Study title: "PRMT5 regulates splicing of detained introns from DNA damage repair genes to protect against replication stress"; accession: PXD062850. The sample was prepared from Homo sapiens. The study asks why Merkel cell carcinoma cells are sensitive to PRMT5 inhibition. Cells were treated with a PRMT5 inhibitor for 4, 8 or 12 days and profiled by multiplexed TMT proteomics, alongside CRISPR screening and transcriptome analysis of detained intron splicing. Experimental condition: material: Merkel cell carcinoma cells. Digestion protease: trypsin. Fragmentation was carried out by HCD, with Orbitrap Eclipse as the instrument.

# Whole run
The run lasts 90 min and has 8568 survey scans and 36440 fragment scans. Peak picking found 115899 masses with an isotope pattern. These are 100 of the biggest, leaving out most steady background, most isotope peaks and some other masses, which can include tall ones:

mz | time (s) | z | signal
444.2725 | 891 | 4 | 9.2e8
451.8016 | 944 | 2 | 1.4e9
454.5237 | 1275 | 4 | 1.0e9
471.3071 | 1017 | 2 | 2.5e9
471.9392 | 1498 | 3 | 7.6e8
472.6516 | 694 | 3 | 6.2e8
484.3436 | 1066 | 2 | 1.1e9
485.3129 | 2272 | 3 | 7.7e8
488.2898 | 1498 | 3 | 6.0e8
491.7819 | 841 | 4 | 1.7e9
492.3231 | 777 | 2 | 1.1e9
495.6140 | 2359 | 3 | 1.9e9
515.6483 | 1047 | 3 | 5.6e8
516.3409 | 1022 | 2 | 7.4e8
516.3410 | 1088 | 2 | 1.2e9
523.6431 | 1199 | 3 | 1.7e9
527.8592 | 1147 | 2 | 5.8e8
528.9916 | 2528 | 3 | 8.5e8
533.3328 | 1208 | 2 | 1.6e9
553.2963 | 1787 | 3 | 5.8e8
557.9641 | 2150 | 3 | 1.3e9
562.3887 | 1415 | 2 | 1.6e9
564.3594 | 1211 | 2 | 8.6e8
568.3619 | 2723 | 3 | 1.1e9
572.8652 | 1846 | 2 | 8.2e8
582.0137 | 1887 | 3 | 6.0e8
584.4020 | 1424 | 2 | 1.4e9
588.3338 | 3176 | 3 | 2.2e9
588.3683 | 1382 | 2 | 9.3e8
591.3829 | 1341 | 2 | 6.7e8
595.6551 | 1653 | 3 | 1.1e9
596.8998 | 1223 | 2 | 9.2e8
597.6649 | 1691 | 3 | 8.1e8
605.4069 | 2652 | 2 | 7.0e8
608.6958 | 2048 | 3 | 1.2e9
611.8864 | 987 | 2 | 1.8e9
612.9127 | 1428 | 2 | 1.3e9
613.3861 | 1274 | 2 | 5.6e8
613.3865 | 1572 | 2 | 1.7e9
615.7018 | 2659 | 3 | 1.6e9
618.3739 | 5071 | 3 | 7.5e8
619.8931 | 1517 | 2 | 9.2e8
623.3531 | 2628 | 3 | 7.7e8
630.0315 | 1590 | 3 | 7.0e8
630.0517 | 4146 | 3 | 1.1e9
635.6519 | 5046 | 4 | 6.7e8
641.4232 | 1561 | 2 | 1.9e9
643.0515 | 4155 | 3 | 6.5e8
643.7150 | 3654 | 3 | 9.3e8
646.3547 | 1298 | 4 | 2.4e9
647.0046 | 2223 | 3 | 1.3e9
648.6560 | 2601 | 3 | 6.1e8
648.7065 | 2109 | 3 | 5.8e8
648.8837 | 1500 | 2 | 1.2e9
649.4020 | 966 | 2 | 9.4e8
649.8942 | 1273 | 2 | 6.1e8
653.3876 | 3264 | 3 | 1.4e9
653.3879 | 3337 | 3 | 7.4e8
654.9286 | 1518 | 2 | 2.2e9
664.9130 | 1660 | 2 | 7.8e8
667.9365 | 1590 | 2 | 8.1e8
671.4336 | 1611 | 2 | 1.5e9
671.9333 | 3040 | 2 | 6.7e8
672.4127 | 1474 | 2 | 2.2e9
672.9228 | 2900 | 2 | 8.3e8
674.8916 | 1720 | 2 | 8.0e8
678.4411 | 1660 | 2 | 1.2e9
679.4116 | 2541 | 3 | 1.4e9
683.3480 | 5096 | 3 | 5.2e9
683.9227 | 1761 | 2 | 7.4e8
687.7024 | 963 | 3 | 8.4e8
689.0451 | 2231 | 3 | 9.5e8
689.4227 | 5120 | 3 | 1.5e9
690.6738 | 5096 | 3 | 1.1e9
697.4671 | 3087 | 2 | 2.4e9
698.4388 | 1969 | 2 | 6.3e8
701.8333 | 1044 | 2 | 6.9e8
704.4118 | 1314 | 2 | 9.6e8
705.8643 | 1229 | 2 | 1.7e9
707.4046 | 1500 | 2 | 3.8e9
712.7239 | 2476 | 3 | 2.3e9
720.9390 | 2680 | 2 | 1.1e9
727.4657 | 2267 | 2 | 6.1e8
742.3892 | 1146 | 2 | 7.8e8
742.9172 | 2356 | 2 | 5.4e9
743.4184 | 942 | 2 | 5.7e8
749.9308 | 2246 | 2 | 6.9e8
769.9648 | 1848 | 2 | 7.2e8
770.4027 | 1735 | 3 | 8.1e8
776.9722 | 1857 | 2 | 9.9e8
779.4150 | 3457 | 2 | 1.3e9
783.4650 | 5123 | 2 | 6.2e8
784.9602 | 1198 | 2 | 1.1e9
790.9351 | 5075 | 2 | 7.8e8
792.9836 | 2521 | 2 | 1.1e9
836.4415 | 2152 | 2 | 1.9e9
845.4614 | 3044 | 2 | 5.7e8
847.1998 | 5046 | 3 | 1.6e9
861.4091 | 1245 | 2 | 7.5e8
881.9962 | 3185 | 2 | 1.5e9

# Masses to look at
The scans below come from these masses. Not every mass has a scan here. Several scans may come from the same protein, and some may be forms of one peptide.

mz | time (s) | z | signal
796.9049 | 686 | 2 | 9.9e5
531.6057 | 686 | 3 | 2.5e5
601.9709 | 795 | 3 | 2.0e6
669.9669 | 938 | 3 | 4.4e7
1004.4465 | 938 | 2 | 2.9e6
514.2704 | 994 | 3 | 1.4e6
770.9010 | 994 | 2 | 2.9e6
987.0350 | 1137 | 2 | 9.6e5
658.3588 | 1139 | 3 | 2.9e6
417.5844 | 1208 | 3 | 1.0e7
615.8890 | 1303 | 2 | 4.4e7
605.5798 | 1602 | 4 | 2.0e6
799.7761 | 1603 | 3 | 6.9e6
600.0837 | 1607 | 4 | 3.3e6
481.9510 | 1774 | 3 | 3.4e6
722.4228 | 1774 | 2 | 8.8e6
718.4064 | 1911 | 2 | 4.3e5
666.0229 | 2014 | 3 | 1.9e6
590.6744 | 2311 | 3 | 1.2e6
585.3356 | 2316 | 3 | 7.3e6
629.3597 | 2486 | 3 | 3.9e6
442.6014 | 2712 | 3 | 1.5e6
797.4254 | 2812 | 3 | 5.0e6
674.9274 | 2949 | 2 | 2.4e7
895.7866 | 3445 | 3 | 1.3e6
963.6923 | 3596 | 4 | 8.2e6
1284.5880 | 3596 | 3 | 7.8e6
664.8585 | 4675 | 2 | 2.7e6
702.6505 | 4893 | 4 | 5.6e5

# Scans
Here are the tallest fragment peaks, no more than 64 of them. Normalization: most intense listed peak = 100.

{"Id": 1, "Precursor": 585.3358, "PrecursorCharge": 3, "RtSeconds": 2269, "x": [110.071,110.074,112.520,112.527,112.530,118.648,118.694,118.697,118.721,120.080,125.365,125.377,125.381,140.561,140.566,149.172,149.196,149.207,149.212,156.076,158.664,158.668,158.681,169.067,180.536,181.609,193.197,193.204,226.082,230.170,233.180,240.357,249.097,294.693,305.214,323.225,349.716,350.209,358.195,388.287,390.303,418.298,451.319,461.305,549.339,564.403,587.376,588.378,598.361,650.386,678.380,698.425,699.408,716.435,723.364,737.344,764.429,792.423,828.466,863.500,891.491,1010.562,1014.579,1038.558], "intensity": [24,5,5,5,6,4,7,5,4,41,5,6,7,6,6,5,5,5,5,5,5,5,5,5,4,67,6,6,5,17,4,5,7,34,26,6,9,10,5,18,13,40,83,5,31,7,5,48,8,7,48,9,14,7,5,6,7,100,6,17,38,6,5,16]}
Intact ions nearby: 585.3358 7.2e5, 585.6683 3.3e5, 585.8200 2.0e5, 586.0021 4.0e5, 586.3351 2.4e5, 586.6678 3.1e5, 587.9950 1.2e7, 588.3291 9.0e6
Rank 1: (tmtpro)-IMENVFQHK(tmtpro)
ID confidence: 0.99
Other contenders: none found
From: Terminal uridylyltransferase 7 (TUT7, Q5VYS8)
Peak assignments:
451.32  y1
588.38  y2
294.69  y2(2+)
716.44  y3
863.50  y4
418.30  b1
549.34  b2
678.38  b3
792.42  b4
891.49  b5
1038.56  b6
698.43  y3-H2O
699.41  y3-NH3
350.21  y3-NH3(2+)
390.30  a1
650.39  a3
764.43  a4
1010.56  a6
110.07  imm(H)
120.08  imm(F)
305.21  intact tag

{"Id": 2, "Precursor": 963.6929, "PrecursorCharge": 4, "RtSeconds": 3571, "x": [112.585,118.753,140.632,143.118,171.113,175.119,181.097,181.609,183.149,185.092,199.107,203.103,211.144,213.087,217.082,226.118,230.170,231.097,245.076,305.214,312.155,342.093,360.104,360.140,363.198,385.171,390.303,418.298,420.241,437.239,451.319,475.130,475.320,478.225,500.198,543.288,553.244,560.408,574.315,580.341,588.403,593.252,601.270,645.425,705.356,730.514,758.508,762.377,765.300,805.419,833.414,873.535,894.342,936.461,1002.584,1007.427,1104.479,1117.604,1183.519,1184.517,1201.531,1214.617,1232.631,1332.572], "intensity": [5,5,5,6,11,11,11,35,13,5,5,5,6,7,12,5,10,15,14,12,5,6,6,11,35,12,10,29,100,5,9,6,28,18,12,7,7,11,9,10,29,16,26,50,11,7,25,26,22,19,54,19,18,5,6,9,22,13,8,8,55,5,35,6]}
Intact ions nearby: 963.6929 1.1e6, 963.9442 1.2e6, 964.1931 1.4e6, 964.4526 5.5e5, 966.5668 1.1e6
Rank 1: (tmtpro)-LGLGIDEDDPTADDTSAAVTEEMPPLEGDDDTSR
ID confidence: 0.99
Other contenders: none found
From: Heat shock protein HSP 90-alpha (HSP90AA1, P07900)
Peak assignments:
175.12  y1
363.20  y3
478.23  y4
593.25  y5
765.30  y7
894.34  y8
1007.43  y9
1104.48  y10
1201.53  y11
601.27  y11(2+)
1332.57  y12
418.30  b1
475.32  b2
588.40  b3
645.43  b4
758.51  b5
873.54  b6
1002.58  b7
1117.60  b8
1232.63  b9
1183.52  y11-H2O
1214.62  b9-H2O
390.30  a1
560.41  a3
730.51  a5
143.12  internal GL-CO
171.11  internal GL
181.10  internal PT-H2O
183.15  internal PL-CO
185.09  internal DP-CO
199.11  internal PT
203.10  internal TE-CO
211.14  internal PL
213.09  internal DP
217.08  internal DT
231.10  internal TE
245.08  internal DE
342.09  internal DED-H2O
360.10  internal DED
360.14  internal TEE
385.17  internal DPTA
437.24  internal PPLE
475.13  internal DEDD
500.20  internal PTADD
305.21  intact tag
1184.52  y11-H2O iso1

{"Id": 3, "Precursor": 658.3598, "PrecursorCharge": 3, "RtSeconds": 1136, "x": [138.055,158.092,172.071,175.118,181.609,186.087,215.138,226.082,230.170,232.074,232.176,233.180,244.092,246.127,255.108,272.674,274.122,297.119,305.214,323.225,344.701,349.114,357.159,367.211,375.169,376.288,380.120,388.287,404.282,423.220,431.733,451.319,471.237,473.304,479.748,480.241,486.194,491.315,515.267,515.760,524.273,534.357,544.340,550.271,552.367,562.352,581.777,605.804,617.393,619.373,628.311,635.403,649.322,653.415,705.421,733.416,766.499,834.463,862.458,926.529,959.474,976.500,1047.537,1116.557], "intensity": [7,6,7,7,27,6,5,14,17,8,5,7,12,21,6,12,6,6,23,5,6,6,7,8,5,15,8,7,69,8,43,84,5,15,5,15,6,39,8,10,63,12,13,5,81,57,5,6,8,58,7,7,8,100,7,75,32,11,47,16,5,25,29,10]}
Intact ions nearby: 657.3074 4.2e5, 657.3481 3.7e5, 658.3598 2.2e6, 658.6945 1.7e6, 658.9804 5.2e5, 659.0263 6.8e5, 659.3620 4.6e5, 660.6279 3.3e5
Rank 1: (tmtpro)-VSAGNENAC(cam)LTTK(tmtpro)
ID confidence: 0.99
Other contenders: none found
From: Terminal uridylyltransferase 7 (TUT7, Q5VYS8)
Peak assignments:
451.32  y1
552.37  y2
653.42  y3
766.50  y4
926.53  y5
404.28  b1
491.32  b2
562.35  b3
619.37  b4
733.42  b5
862.46  b6
976.50  b7
1047.54  b8
635.40  y3-H2O
473.30  b2-H2O
544.34  b3-H2O
959.47  b7-NH3
376.29  a1
534.36  a3
705.42  a5
834.46  a6
158.09  internal NA-CO
172.07  internal GN
186.09  internal NA
215.14  internal LT
226.08  internal NE-H2O
232.07  internal AC(cam)
244.09  internal NE
246.13  internal C(cam)L-CO
274.12  internal C(cam)L
357.16  internal C(cam)LT-H2O
375.17  internal C(cam)LT
305.21  intact tag

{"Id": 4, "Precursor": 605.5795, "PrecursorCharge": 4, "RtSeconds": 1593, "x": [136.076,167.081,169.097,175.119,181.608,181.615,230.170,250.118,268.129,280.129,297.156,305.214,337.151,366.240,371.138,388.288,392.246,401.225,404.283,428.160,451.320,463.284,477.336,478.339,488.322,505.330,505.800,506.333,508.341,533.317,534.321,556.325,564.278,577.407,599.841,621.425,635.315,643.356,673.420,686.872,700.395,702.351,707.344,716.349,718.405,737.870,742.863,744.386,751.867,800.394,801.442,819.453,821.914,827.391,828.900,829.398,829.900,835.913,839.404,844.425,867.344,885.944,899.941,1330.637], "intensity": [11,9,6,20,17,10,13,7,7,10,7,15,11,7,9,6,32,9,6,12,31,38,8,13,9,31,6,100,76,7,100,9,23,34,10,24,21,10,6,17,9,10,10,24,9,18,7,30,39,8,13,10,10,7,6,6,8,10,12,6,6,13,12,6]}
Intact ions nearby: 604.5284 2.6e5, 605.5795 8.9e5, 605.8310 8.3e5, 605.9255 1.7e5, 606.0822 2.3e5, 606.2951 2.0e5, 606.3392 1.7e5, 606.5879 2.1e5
Rank 1: unknown

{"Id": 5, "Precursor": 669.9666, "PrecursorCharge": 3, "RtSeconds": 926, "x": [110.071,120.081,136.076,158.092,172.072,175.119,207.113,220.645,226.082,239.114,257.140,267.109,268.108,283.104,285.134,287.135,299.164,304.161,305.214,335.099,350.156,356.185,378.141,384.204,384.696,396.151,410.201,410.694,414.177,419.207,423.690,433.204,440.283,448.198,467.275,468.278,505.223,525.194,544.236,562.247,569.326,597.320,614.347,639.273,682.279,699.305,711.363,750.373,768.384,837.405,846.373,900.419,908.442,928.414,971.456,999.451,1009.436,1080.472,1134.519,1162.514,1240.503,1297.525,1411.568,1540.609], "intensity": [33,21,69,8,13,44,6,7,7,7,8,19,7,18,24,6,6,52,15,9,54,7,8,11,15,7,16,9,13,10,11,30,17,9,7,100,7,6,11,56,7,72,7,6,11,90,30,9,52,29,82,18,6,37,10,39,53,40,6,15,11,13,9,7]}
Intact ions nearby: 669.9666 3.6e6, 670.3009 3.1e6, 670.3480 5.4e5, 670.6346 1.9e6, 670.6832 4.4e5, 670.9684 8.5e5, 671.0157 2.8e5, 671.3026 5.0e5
Rank 1: (tmtpro)-YENGC(cam)AYFHEEER
ID confidence: 0.99
Other contenders: none found
From: Pyridoxal-dependent decarboxylase domain-containing protein 1 (PDXDC1, Q6P996) (or a close relative)
Peak assignments:
175.12  y1
304.16  y2
433.20  y3
562.25  y4
699.31  y5
350.16  y5(2+)
846.37  y6
423.69  y6(2+)
1009.44  y7
505.22  y7(2+)
1080.47  y8
1240.50  y9
1297.53  y10
1411.57  y11
1540.61  y12
468.28  b1
597.32  b2
711.36  b3
768.38  b4
928.41  b5
999.45  b6
1162.51  b7
158.09  y1-NH3
287.14  y2-NH3
544.24  y4-H2O
682.28  y5-NH3
750.37  b4-H2O
440.28  a1
569.33  a2
900.42  a5
971.46  a6
1134.52  a7
172.07  internal NG
239.11  internal HE-CO
257.14  internal FH-CO
267.11  internal HE
285.13  internal FH
378.14  internal HEE-H2O
396.15  internal HEE
414.18  internal FHE
448.20  internal YFH
525.19  internal HEEE
110.07  imm(H)
120.08  imm(F)
136.08  imm(Y)
305.21  intact tag

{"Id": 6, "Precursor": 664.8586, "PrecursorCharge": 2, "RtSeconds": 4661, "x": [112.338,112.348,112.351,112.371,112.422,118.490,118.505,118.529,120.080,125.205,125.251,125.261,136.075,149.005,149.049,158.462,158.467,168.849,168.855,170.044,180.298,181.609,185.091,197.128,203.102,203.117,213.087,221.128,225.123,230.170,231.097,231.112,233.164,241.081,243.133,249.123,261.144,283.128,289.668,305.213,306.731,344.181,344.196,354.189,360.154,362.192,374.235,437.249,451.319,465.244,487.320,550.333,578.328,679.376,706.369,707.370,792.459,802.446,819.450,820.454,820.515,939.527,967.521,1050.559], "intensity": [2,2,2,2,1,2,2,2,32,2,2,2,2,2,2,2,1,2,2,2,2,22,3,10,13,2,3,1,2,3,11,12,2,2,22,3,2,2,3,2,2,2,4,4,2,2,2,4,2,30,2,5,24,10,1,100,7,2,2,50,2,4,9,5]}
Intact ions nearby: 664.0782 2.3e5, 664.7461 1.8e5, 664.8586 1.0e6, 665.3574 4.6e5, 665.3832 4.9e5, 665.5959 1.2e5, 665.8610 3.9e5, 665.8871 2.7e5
Rank 1: (tmtpro)-C(cam)LELFTEL
ID confidence: 0.99
Other contenders: none found
From: Heat shock protein HSP 90-alpha (HSP90AA1, P07900)
Peak assignments:
261.14  y2
362.19  y3
465.24  b1
578.33  b2
707.37  b3
820.45  b4
967.52  b5
243.13  y2-H2O
344.18  y3-H2O
802.45  b4-H2O
1050.56  b6-H2O
437.25  a1
550.33  a2
679.38  a3
792.46  a4
939.53  a5
203.10  internal TE-CO
213.09  internal TE-H2O
221.13  internal FT-CO
231.10  internal TE
231.11  internal FT-H2O
249.12  internal FT
120.08  imm(F)
305.21  intact tag

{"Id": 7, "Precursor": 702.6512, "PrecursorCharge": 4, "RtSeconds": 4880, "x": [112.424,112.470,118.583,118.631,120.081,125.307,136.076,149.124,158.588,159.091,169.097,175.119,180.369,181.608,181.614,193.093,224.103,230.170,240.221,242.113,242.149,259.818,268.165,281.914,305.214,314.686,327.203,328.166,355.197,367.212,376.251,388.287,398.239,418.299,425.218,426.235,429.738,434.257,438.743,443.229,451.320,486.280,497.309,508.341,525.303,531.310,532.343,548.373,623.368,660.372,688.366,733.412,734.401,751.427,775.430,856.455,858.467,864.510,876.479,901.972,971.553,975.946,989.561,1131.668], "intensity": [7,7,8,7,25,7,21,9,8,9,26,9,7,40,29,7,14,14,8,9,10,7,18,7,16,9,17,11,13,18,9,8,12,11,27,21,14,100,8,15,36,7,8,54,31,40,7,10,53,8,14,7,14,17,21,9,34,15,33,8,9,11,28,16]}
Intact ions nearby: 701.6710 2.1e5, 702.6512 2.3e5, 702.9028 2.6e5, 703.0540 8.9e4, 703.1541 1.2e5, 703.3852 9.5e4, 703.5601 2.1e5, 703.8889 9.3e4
Rank 1: (tmtpro)-EPPFTLPSGLAVYPAVLQDGK(tmtpro)
ID confidence: 0.99
Other contenders: none found
From: Protein-associating with the carboxyl-terminal domain of ezrin (SCYL3, Q8IZE3)
Peak assignments:
451.32  y1
508.34  y2
623.37  y3
751.43  y4
864.51  y5
1131.67  y8
434.26  b1
531.31  b2
775.43  b4
876.48  b5
989.56  b6
733.41  y4-H2O
734.40  y4-NH3
367.21  y4-H2O(2+)
858.47  b5-H2O
971.55  b6-H2O
169.10  internal PA
224.10  internal PSG-H2O
242.11  internal PSG
242.15  internal LQ
268.17  internal PAV
355.20  internal LPSG
426.24  internal PSGLA
443.23  internal PPFT
525.30  internal PSGLAV
120.08  imm(F)
136.08  imm(Y)
305.21  intact tag

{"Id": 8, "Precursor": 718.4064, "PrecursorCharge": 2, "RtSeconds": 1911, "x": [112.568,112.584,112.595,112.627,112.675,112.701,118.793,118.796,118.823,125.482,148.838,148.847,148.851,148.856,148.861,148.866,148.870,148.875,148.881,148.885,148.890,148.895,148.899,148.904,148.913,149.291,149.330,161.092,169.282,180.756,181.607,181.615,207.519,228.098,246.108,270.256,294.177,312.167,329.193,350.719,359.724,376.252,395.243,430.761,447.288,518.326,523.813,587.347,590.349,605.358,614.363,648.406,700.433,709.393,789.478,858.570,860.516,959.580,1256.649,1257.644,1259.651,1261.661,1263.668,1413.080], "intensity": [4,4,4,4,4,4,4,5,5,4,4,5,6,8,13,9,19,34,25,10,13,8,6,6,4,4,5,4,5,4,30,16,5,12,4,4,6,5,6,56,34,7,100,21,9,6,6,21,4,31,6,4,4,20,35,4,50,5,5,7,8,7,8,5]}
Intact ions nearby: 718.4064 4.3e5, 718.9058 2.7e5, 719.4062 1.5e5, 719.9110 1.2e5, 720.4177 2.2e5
Rank 1: (tmtpro)-AAASLAAVSGTAAA
ID confidence: 0.99
Other contenders: none found
From: Interferon regulatory factor 2-binding protein 2 (IRF2BP2, Q7Z5L9)
Peak assignments:
161.09  y2
376.25  b1
447.29  b2
518.33  b3
605.36  b4
789.48  b6
860.52  b7
959.58  b8
587.35  b4-H2O
700.43  b5-H2O
228.10  internal SGT-H2O
246.11  internal SGT

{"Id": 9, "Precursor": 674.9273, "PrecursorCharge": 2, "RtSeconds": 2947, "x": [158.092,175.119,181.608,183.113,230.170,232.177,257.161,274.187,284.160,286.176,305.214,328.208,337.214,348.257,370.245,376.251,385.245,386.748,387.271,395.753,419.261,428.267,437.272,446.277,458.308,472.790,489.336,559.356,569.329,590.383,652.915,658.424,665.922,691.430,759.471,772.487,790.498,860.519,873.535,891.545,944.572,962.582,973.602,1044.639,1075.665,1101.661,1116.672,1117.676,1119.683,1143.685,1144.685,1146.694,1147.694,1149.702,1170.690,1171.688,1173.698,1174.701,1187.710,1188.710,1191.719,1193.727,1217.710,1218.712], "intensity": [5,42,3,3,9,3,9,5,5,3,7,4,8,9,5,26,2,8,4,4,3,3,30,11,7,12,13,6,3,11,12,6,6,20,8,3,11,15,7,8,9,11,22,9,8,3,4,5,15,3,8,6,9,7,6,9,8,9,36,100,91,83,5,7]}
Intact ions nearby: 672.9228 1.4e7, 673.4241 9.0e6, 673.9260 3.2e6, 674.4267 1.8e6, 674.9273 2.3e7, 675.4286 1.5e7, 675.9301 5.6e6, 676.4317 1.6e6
Rank 1: (tmtpro)-ALTTVTALVR
ID confidence: 0.99
Other contenders: none found
From: Sphingomyelin phosphodiesterase (SMPD1, P17405)
Peak assignments:
175.12  y1
274.19  y2
387.27  y3
458.31  y4
559.36  y5
658.42  y6
759.47  y7
860.52  y8
973.60  y9
376.25  b1
489.34  b2
590.38  b3
691.43  b4
790.50  b5
891.55  b6
962.58  b7
1075.67  b8
158.09  y1-NH3
257.16  y2-NH3
370.25  y3-NH3
772.49  b5-H2O
873.54  b6-H2O
944.57  b7-H2O
348.26  a1
665.92  parent-H2O(2+)
286.18  internal TAL
385.25  internal VTAL
305.21  intact tag

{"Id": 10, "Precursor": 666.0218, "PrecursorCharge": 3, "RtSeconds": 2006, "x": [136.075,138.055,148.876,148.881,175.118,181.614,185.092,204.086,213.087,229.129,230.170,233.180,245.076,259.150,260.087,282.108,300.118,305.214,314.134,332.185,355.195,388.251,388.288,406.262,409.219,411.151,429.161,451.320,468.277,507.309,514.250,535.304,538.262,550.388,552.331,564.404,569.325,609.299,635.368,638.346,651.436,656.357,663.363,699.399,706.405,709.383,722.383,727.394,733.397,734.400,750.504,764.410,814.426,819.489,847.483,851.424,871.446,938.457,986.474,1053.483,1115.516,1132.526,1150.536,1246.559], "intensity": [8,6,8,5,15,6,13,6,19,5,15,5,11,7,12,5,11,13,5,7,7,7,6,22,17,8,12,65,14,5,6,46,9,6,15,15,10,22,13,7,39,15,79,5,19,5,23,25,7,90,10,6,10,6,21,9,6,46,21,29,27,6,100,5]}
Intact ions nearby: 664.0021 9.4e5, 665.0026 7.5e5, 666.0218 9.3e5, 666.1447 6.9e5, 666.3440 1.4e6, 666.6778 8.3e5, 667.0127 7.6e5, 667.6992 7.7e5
Rank 1: (tmtpro)-YTSASGDEMVSLK(tmtpro)
ID confidence: 0.99
Other contenders: none found
From: Heat shock protein HSP 90-alpha (HSP90AA1, P07900)
Peak assignments:
451.32  y1
564.40  y2
651.44  y3
750.50  y4
468.28  b1
569.33  b2
656.36  b3
727.39  b4
814.43  b5
871.45  b6
986.47  b7
1115.52  b8
1246.56  b9
638.35  b3-H2O
709.38  b4-H2O
699.40  a4
260.09  internal SGD
136.08  imm(Y)
305.21  intact tag

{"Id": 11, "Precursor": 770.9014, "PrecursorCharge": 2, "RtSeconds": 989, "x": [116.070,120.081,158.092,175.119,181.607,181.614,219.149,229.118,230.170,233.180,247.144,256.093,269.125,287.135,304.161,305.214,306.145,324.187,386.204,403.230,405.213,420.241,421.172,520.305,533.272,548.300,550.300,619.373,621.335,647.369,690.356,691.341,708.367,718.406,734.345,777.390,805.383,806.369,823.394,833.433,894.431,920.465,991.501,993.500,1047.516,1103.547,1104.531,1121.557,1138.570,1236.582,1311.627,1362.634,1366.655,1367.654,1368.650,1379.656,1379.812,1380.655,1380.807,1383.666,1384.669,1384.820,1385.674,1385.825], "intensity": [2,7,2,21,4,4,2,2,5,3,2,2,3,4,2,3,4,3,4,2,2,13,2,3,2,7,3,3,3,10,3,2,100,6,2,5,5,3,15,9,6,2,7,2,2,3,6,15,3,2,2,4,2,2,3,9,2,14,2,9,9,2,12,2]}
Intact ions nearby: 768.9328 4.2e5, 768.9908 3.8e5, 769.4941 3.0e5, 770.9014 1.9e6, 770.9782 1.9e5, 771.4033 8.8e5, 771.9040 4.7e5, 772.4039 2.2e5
Rank 1: (tmtpro)-DQVAN(deam)SAFVER
ID confidence: 0.99
Other contenders: none found
From: Heat shock protein HSP 90-alpha (HSP90AA1, P07900)
Peak assignments:
175.12  y1
304.16  y2
403.23  y3
550.30  y4
621.34  y5
708.37  y6
823.39  y7
894.43  y8
993.50  y9
1121.56  y10
420.24  b1
548.30  b2
647.37  b3
718.41  b4
833.43  b5
920.47  b6
991.50  b7
1138.57  b8
158.09  y1-NH3
287.14  y2-NH3
386.20  y3-NH3
533.27  y4-NH3
690.36  y6-H2O
691.34  y6-NH3
805.38  y7-H2O
806.37  y7-NH3
1103.55  y10-H2O
1104.53  y10-NH3
520.31  a2
619.37  a3
219.15  internal FV-CO
229.12  internal VE
247.14  internal FV
306.15  internal SAF
405.21  internal SAFV
421.17  internal N(deam)SAF
120.08  imm(F)
305.21  intact tag

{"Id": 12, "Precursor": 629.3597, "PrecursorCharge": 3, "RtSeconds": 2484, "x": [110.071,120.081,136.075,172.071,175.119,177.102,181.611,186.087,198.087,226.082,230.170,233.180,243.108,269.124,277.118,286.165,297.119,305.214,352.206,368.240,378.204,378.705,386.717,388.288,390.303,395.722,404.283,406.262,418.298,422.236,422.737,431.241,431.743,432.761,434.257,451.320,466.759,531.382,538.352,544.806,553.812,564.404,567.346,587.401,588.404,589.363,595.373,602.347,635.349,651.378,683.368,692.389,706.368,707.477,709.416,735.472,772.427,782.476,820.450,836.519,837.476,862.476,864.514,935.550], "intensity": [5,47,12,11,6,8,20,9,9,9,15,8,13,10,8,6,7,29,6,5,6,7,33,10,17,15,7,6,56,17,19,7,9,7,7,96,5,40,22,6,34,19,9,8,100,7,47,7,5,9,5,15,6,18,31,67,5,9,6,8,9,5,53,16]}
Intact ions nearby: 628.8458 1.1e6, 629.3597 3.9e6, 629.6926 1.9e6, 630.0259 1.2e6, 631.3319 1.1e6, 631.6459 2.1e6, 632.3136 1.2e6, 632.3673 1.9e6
Rank 1: (tmtpro)-LLGFEANGANGSK(tmtpro)
ID confidence: 0.99
Other contenders: none found
From: Interferon regulatory factor 2-binding protein 2 (IRF2BP2, Q7Z5L9)
Peak assignments:
451.32  y1
538.35  y2
595.37  y3
709.42  y4
837.48  y6
418.30  b1
531.38  b2
588.40  b3
735.47  b4
864.51  b5
935.55  b6
692.39  y4-NH3
820.45  y6-NH3
390.30  a1
707.48  a4
836.52  a5
172.07  internal NG
186.09  internal AN
243.11  internal ANG
277.12  internal FE
120.08  imm(F)
305.21  intact tag

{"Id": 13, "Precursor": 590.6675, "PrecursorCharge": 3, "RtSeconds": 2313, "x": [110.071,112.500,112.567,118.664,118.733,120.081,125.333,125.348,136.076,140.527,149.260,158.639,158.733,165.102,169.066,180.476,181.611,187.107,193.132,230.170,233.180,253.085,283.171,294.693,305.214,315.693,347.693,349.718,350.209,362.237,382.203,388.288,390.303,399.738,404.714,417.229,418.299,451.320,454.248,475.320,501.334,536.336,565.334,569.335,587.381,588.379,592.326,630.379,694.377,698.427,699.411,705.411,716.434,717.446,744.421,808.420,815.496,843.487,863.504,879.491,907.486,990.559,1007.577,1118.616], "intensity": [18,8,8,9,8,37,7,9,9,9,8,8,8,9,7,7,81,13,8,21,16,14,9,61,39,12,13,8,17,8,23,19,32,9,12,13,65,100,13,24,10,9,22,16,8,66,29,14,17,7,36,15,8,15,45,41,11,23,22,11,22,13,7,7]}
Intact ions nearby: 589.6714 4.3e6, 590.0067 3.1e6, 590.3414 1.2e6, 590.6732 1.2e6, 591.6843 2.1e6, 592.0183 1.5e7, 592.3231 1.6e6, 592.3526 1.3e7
Compared with scan 1, this peptide measures about 16.00 Da heavier. Shared peaks include scan 1's b1, y1, y2, y2(2+), y3 and y4. Shifted by that mass: scan 1's b2 to 565.33, b3 to 694.38, b4 to 808.42, b5 to 907.49.
Rank 1: (tmtpro)-IM(ox)ENVFQHK(tmtpro)
ID confidence: 0.99
Other contenders: none found
From: Terminal uridylyltransferase 7 (TUT7, Q5VYS8)
Peak assignments:
451.32  y1
588.38  y2
294.69  y2(2+)
716.43  y3
863.50  y4
418.30  b1
565.33  b2
694.38  b3
808.42  b4
907.49  b5
698.43  y3-H2O
699.41  y3-NH3
350.21  y3-NH3(2+)
501.33  b2-CH4SO
630.38  b3-CH4SO
744.42  b4-CH4SO
843.49  b5-CH4SO
990.56  b6-CH4SO
1118.62  b7-CH4SO
390.30  a1
879.49  a5
569.34  parent-CH4SO(3+)
110.07  imm(H)
120.08  imm(F)
305.21  intact tag

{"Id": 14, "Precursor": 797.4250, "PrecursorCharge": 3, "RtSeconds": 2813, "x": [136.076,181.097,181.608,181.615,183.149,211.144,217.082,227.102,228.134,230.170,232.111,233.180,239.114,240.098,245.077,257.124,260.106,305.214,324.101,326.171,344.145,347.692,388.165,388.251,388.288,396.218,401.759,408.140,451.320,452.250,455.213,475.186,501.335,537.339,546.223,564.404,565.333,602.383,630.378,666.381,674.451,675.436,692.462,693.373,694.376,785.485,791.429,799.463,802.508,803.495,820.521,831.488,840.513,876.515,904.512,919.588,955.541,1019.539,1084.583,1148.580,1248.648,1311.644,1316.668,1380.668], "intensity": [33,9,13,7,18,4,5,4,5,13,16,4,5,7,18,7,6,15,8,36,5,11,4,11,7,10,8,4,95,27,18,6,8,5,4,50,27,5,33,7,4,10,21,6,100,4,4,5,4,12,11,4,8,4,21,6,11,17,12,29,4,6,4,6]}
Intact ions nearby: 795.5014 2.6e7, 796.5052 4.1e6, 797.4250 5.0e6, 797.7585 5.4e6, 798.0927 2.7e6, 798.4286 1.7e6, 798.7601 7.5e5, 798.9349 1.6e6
Rank 1: (tmtpro)-M(ox)IEPIDEYC(cam)VQQLK(tmtpro)
ID confidence: 0.99
Other contenders: none found
From: Heat shock protein HSP 90-alpha (HSP90AA1, P07900)
Peak assignments:
451.32  y1
564.40  y2
692.46  y3
820.52  y4
919.59  y5
452.25  b1
565.33  b2
694.38  b3
791.43  b4
904.51  b5
1019.54  b6
1148.58  b7
1311.64  b8
674.45  y3-H2O
675.44  y3-NH3
802.51  y4-H2O
803.50  y4-NH3
501.34  b2-CH4SO
630.38  b3-CH4SO
840.51  b5-CH4SO
955.54  b6-CH4SO
1084.58  b7-CH4SO
537.34  a2
666.38  a3
876.52  a5
183.15  internal PI-CO
211.14  internal PI
217.08  internal DE-CO
227.10  internal EP
228.13  internal VQ
232.11  internal C(cam)V-CO
245.08  internal DE
257.12  internal QQ
260.11  internal C(cam)V
324.10  internal YC(cam)
326.17  internal PID
388.17  internal C(cam)VQ
408.14  internal DEY
455.21  internal EPID
136.08  imm(Y)
305.21  intact tag

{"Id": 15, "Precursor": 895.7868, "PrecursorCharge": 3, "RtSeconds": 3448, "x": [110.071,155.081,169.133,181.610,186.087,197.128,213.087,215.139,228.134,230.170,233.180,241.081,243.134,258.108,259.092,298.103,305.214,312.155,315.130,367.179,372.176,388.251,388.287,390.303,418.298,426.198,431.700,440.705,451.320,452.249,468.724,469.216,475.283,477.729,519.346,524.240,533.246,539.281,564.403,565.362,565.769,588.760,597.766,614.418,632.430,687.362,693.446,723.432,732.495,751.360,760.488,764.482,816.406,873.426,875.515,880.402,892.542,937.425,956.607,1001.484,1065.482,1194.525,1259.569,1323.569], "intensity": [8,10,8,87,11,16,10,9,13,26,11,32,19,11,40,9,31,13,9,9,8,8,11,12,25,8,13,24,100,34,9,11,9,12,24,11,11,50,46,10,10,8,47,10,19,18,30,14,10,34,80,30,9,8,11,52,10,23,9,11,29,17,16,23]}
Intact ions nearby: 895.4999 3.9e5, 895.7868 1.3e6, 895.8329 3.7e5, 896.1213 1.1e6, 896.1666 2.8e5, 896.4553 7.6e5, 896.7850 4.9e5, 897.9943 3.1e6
Rank 1: (tmtpro)-M(ox)SPDEGQEELEEVQAELK(tmtpro)
ID confidence: 0.99
Other contenders: none found
From: Putative divalent cation/proton antiporter TMEM165 (TMEM165, Q9HC07)
Peak assignments:
451.32  y1
564.40  y2
693.45  y3
764.48  y4
892.54  y5
452.25  b1
539.28  b2
751.36  b4
880.40  b5
937.43  b6
1065.48  b7
1194.53  b8
1323.57  b9
875.52  y5-NH3
475.28  b2-CH4SO
687.36  b4-CH4SO
816.41  b5-CH4SO
873.43  b6-CH4SO
1001.48  b7-CH4SO
1259.57  b9-CH4SO
315.13  internal EGQ
372.18  internal EEL
305.21  intact tag

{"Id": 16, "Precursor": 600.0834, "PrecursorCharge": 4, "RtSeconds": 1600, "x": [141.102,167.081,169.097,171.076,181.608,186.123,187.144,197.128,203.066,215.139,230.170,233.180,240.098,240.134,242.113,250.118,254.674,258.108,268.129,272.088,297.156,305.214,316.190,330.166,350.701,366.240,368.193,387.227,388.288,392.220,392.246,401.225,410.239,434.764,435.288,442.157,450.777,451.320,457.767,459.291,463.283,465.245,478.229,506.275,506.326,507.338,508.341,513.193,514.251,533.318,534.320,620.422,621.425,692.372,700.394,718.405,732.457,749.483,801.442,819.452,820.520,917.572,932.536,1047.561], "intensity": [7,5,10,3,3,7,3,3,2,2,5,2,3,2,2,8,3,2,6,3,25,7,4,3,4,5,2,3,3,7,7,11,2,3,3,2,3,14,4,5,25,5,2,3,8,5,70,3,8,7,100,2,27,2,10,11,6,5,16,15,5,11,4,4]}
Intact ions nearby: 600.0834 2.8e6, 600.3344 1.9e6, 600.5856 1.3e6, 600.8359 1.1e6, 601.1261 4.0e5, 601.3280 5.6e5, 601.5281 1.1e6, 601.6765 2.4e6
Rank 1: (tmtpro)-SAAPSTLDSSSTAPAQLGK(tmtpro)
ID confidence: 0.99
Other contenders: none found
From: Signal recognition particle receptor subunit beta (SRPRB, Q9Y5M8)
Peak assignments:
451.32  y1
508.34  y2
254.67  y2(2+)
621.43  y3
749.48  y4
820.52  y5
917.57  y6
459.29  y6(2+)
392.25  b1
463.28  b2
534.32  b3
718.41  b5
819.45  b6
932.54  b7
1047.56  b8
732.46  y4-NH3
450.78  y6-NH3(2+)
700.39  b5-H2O
801.44  b6-H2O
435.29  a2
506.33  a3
141.10  internal AP-CO
169.10  internal AP
187.14  internal TL-CO
197.13  internal TL-H2O
203.07  internal DS
215.14  internal TL
240.13  internal AAP
297.16  internal PAQ
330.17  internal TLD
368.19  internal APAQ
410.24  internal PAQL
514.25  internal PSTLD
305.21  intact tag

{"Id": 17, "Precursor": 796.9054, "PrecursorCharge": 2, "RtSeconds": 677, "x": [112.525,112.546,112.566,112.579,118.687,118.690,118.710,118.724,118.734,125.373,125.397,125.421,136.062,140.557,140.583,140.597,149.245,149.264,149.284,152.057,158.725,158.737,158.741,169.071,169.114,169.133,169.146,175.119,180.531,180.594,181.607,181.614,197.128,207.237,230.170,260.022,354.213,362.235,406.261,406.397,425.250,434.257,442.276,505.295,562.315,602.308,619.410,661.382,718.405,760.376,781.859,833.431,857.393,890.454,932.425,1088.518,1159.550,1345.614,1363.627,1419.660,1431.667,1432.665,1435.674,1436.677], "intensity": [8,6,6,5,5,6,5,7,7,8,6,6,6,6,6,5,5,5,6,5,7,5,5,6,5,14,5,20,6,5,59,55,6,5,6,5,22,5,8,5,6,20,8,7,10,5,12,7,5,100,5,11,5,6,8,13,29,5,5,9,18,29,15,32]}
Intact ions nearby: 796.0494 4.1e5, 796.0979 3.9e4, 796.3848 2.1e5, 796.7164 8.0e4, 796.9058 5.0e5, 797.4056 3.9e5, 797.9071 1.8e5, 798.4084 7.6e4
Rank 1: (tmtpro)-EAGVGN(deam)GTC(cam)APVR
ID confidence: 0.99
Other contenders: none found
From: m7GpppX diphosphatase (DCPS, Q96C86)
Peak assignments:
175.12  y1
442.28  y4
602.31  y5
760.38  y7
932.43  y9
1088.52  y11
1159.55  y12
434.26  b1
505.30  b2
562.32  b3
661.38  b4
718.41  b5
833.43  b6
890.45  b7
354.21  y3-NH3
425.25  y4-NH3
857.39  y8-H2O
406.26  a1

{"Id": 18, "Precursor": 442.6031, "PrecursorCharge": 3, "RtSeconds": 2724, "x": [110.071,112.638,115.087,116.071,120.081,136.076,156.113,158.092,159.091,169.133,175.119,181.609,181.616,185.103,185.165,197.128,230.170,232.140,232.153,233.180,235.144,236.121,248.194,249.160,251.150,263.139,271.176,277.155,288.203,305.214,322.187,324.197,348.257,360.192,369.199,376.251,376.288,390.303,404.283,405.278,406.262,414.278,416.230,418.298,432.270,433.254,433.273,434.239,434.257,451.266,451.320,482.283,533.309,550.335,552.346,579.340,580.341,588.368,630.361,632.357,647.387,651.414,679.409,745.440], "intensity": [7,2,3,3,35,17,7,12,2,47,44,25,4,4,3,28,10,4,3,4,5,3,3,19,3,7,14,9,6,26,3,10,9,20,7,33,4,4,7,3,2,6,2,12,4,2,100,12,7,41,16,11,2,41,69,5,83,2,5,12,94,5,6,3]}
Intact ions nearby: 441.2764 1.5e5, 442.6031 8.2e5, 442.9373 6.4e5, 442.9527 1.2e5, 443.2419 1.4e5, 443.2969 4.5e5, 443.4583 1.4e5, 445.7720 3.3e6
Rank 1: (tmtpro)-AGFVPVYLR
ID confidence: 0.99
Other contenders: none found
From: RNA cytidine acetyltransferase (NAT10, Q9H0A0)
Peak assignments:
175.12  y1
288.20  y2
451.27  y3
550.34  y4
647.39  y5
324.20  y5(2+)
376.25  b1
433.27  b2
580.34  b3
679.41  b4
158.09  y1-NH3
271.18  y2-NH3
433.25  y3-H2O
434.24  y3-NH3
533.31  y4-NH3
630.36  y5-NH3
348.26  a1
405.28  a2
552.35  a3
651.41  a4
169.13  internal VP-CO
197.13  internal VP
235.14  internal VY-CO
249.16  internal YL-CO
263.14  internal VY
277.16  internal YL
360.19  internal PVY
120.08  imm(F)
136.08  imm(Y)
305.21  intact tag

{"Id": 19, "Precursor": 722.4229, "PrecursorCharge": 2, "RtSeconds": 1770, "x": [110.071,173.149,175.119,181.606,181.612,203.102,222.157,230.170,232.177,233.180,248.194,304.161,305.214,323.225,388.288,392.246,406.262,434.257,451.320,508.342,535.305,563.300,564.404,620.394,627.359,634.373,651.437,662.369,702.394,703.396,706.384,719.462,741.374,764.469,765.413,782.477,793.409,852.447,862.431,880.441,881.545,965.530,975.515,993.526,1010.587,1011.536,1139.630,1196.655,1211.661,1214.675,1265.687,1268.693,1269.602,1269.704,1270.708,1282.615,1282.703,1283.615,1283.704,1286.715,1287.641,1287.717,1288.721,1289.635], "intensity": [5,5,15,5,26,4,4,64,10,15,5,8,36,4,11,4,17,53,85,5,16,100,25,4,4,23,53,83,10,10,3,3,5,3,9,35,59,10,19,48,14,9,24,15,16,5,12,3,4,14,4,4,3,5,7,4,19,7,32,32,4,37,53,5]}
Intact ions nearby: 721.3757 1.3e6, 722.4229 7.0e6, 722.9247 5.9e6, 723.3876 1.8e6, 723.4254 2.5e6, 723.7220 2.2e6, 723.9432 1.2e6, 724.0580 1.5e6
Rank 1: (tmtpro)-EEVMSLK(tmtpro)
ID confidence: 0.99
Other contenders: none found
From: Protein FAM76B (FAM76B, Q5HYJ3)
Peak assignments:
451.32  y1
564.40  y2
651.44  y3
782.48  y4
881.55  y5
1010.59  y6
434.26  b1
563.30  b2
662.37  b3
793.41  b4
880.44  b5
993.53  b6
764.47  y4-H2O
862.43  b5-H2O
975.52  b6-H2O
406.26  a1
535.31  a2
634.37  a3
765.41  a4
852.45  a5
965.53  a6
305.21  intact tag

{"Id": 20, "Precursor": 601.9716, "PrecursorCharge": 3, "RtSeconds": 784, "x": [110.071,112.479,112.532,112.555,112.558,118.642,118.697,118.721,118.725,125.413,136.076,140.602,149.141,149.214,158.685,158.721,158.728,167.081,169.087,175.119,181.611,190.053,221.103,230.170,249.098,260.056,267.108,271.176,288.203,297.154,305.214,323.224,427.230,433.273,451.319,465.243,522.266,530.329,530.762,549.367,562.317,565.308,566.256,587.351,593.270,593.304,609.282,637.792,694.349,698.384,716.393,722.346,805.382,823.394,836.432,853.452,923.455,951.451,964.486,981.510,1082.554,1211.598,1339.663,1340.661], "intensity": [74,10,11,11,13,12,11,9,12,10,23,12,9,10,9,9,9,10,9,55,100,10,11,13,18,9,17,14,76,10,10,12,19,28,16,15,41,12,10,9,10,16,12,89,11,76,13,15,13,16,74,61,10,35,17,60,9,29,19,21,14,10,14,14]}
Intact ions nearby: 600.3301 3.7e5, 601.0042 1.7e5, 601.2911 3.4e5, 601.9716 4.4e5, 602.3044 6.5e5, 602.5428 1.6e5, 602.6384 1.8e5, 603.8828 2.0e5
Rank 1: (tmtpro)-C(cam)GAETQHEGLELR
ID confidence: 0.99
Other contenders: none found
From: Guanine nucleotide-exchange factor SEC12 (PREB, Q9HCU5)
Peak assignments:
175.12  y1
288.20  y2
530.33  y4
587.35  y5
716.39  y6
853.45  y7
427.23  y7(2+)
981.51  y8
1082.55  y9
1211.60  y10
1339.66  y12
465.24  b1
522.27  b2
593.30  b3
722.35  b4
823.39  b5
951.45  b6
609.28  b8(2+)
637.79  b9(2+)
271.18  y2-NH3
698.38  y6-H2O
836.43  y7-NH3
964.49  y8-NH3
805.38  b5-H2O
565.31  a3
694.35  a4
923.46  a6
249.10  internal HE-H2O
267.11  internal HE
110.07  imm(H)
305.21  intact tag
1340.66  y12 iso1

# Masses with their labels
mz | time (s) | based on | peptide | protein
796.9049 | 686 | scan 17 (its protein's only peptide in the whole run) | (tmtpro)-EAGVGN(deam)GTC(cam)APVR | DCPS (rests on one peptide)
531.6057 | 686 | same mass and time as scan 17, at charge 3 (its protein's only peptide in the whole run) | (tmtpro)-EAGVGN(deam)GTC(cam)APVR | DCPS (rests on one peptide)
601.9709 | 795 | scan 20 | (tmtpro)-C(cam)GAETQHEGLELR | PREB
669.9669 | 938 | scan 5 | (tmtpro)-YENGC(cam)AYFHEEER | PDXDC1 (or a close relative)
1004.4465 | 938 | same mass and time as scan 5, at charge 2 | (tmtpro)-YENGC(cam)AYFHEEER | PDXDC1 (or a close relative)
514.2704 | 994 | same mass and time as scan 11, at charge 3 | (tmtpro)-DQVAN(deam)SAFVER | HSP90AA1
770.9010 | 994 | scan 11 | (tmtpro)-DQVAN(deam)SAFVER | HSP90AA1
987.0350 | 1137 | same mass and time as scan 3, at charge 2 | (tmtpro)-VSAGNENAC(cam)LTTK(tmtpro) | TUT7
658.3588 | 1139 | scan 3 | (tmtpro)-VSAGNENAC(cam)LTTK(tmtpro) | TUT7
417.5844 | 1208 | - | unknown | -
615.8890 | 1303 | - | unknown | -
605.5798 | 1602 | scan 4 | unknown | -
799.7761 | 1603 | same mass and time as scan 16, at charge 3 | (tmtpro)-SAAPSTLDSSSTAPAQLGK(tmtpro) | SRPRB
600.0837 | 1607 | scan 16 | (tmtpro)-SAAPSTLDSSSTAPAQLGK(tmtpro) | SRPRB
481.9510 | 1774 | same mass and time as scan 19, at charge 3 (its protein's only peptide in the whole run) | (tmtpro)-EEVMSLK(tmtpro) | FAM76B (rests on one peptide)
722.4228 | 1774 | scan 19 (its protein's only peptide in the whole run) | (tmtpro)-EEVMSLK(tmtpro) | FAM76B (rests on one peptide)
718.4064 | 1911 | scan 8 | (tmtpro)-AAASLAAVSGTAAA | IRF2BP2
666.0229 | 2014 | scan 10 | (tmtpro)-YTSASGDEMVSLK(tmtpro) | HSP90AA1
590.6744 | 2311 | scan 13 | (tmtpro)-IM(ox)ENVFQHK(tmtpro) | TUT7
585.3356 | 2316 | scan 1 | (tmtpro)-IMENVFQHK(tmtpro) | TUT7
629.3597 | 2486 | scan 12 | (tmtpro)-LLGFEANGANGSK(tmtpro) | IRF2BP2
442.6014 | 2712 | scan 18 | (tmtpro)-AGFVPVYLR | NAT10
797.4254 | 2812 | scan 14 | (tmtpro)-M(ox)IEPIDEYC(cam)VQQLK(tmtpro) | HSP90AA1
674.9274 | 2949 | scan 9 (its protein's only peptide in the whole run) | (tmtpro)-ALTTVTALVR | SMPD1 (rests on one peptide)
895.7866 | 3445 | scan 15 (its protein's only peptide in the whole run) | (tmtpro)-M(ox)SPDEGQEELEEVQAELK(tmtpro) | TMEM165 (rests on one peptide)
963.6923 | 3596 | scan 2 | (tmtpro)-LGLGIDEDDPTADDTSAAVTEEMPPLEGDDDTSR | HSP90AA1
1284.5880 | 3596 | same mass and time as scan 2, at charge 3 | (tmtpro)-LGLGIDEDDPTADDTSAAVTEEMPPLEGDDDTSR | HSP90AA1
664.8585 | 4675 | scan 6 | (tmtpro)-C(cam)LELFTEL | HSP90AA1
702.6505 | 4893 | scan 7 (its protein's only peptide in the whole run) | (tmtpro)-EPPFTLPSGLAVYPAVLQDGK(tmtpro) | SCYL3 (rests on one peptide)

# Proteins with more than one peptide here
- Scans 1, 3 and 13: 2 peptides of Terminal uridylyltransferase 7 (TUT7, Q5VYS8). These scans cover residues 322-330 and 409-421 of its 1495 residues.
- Scans 2, 6, 10, 11 and 14: 5 peptides of Heat shock protein HSP 90-alpha (HSP90AA1, P07900). These scans cover residues 420-427, 466-478, 500-510, 521-534 and 694-727 of its 732 residues.
- Scans 8 and 12: 2 peptides of Interferon regulatory factor 2-binding protein 2 (IRF2BP2, Q7Z5L9). These scans cover residues 209-222 and 336-348 of its 587 residues.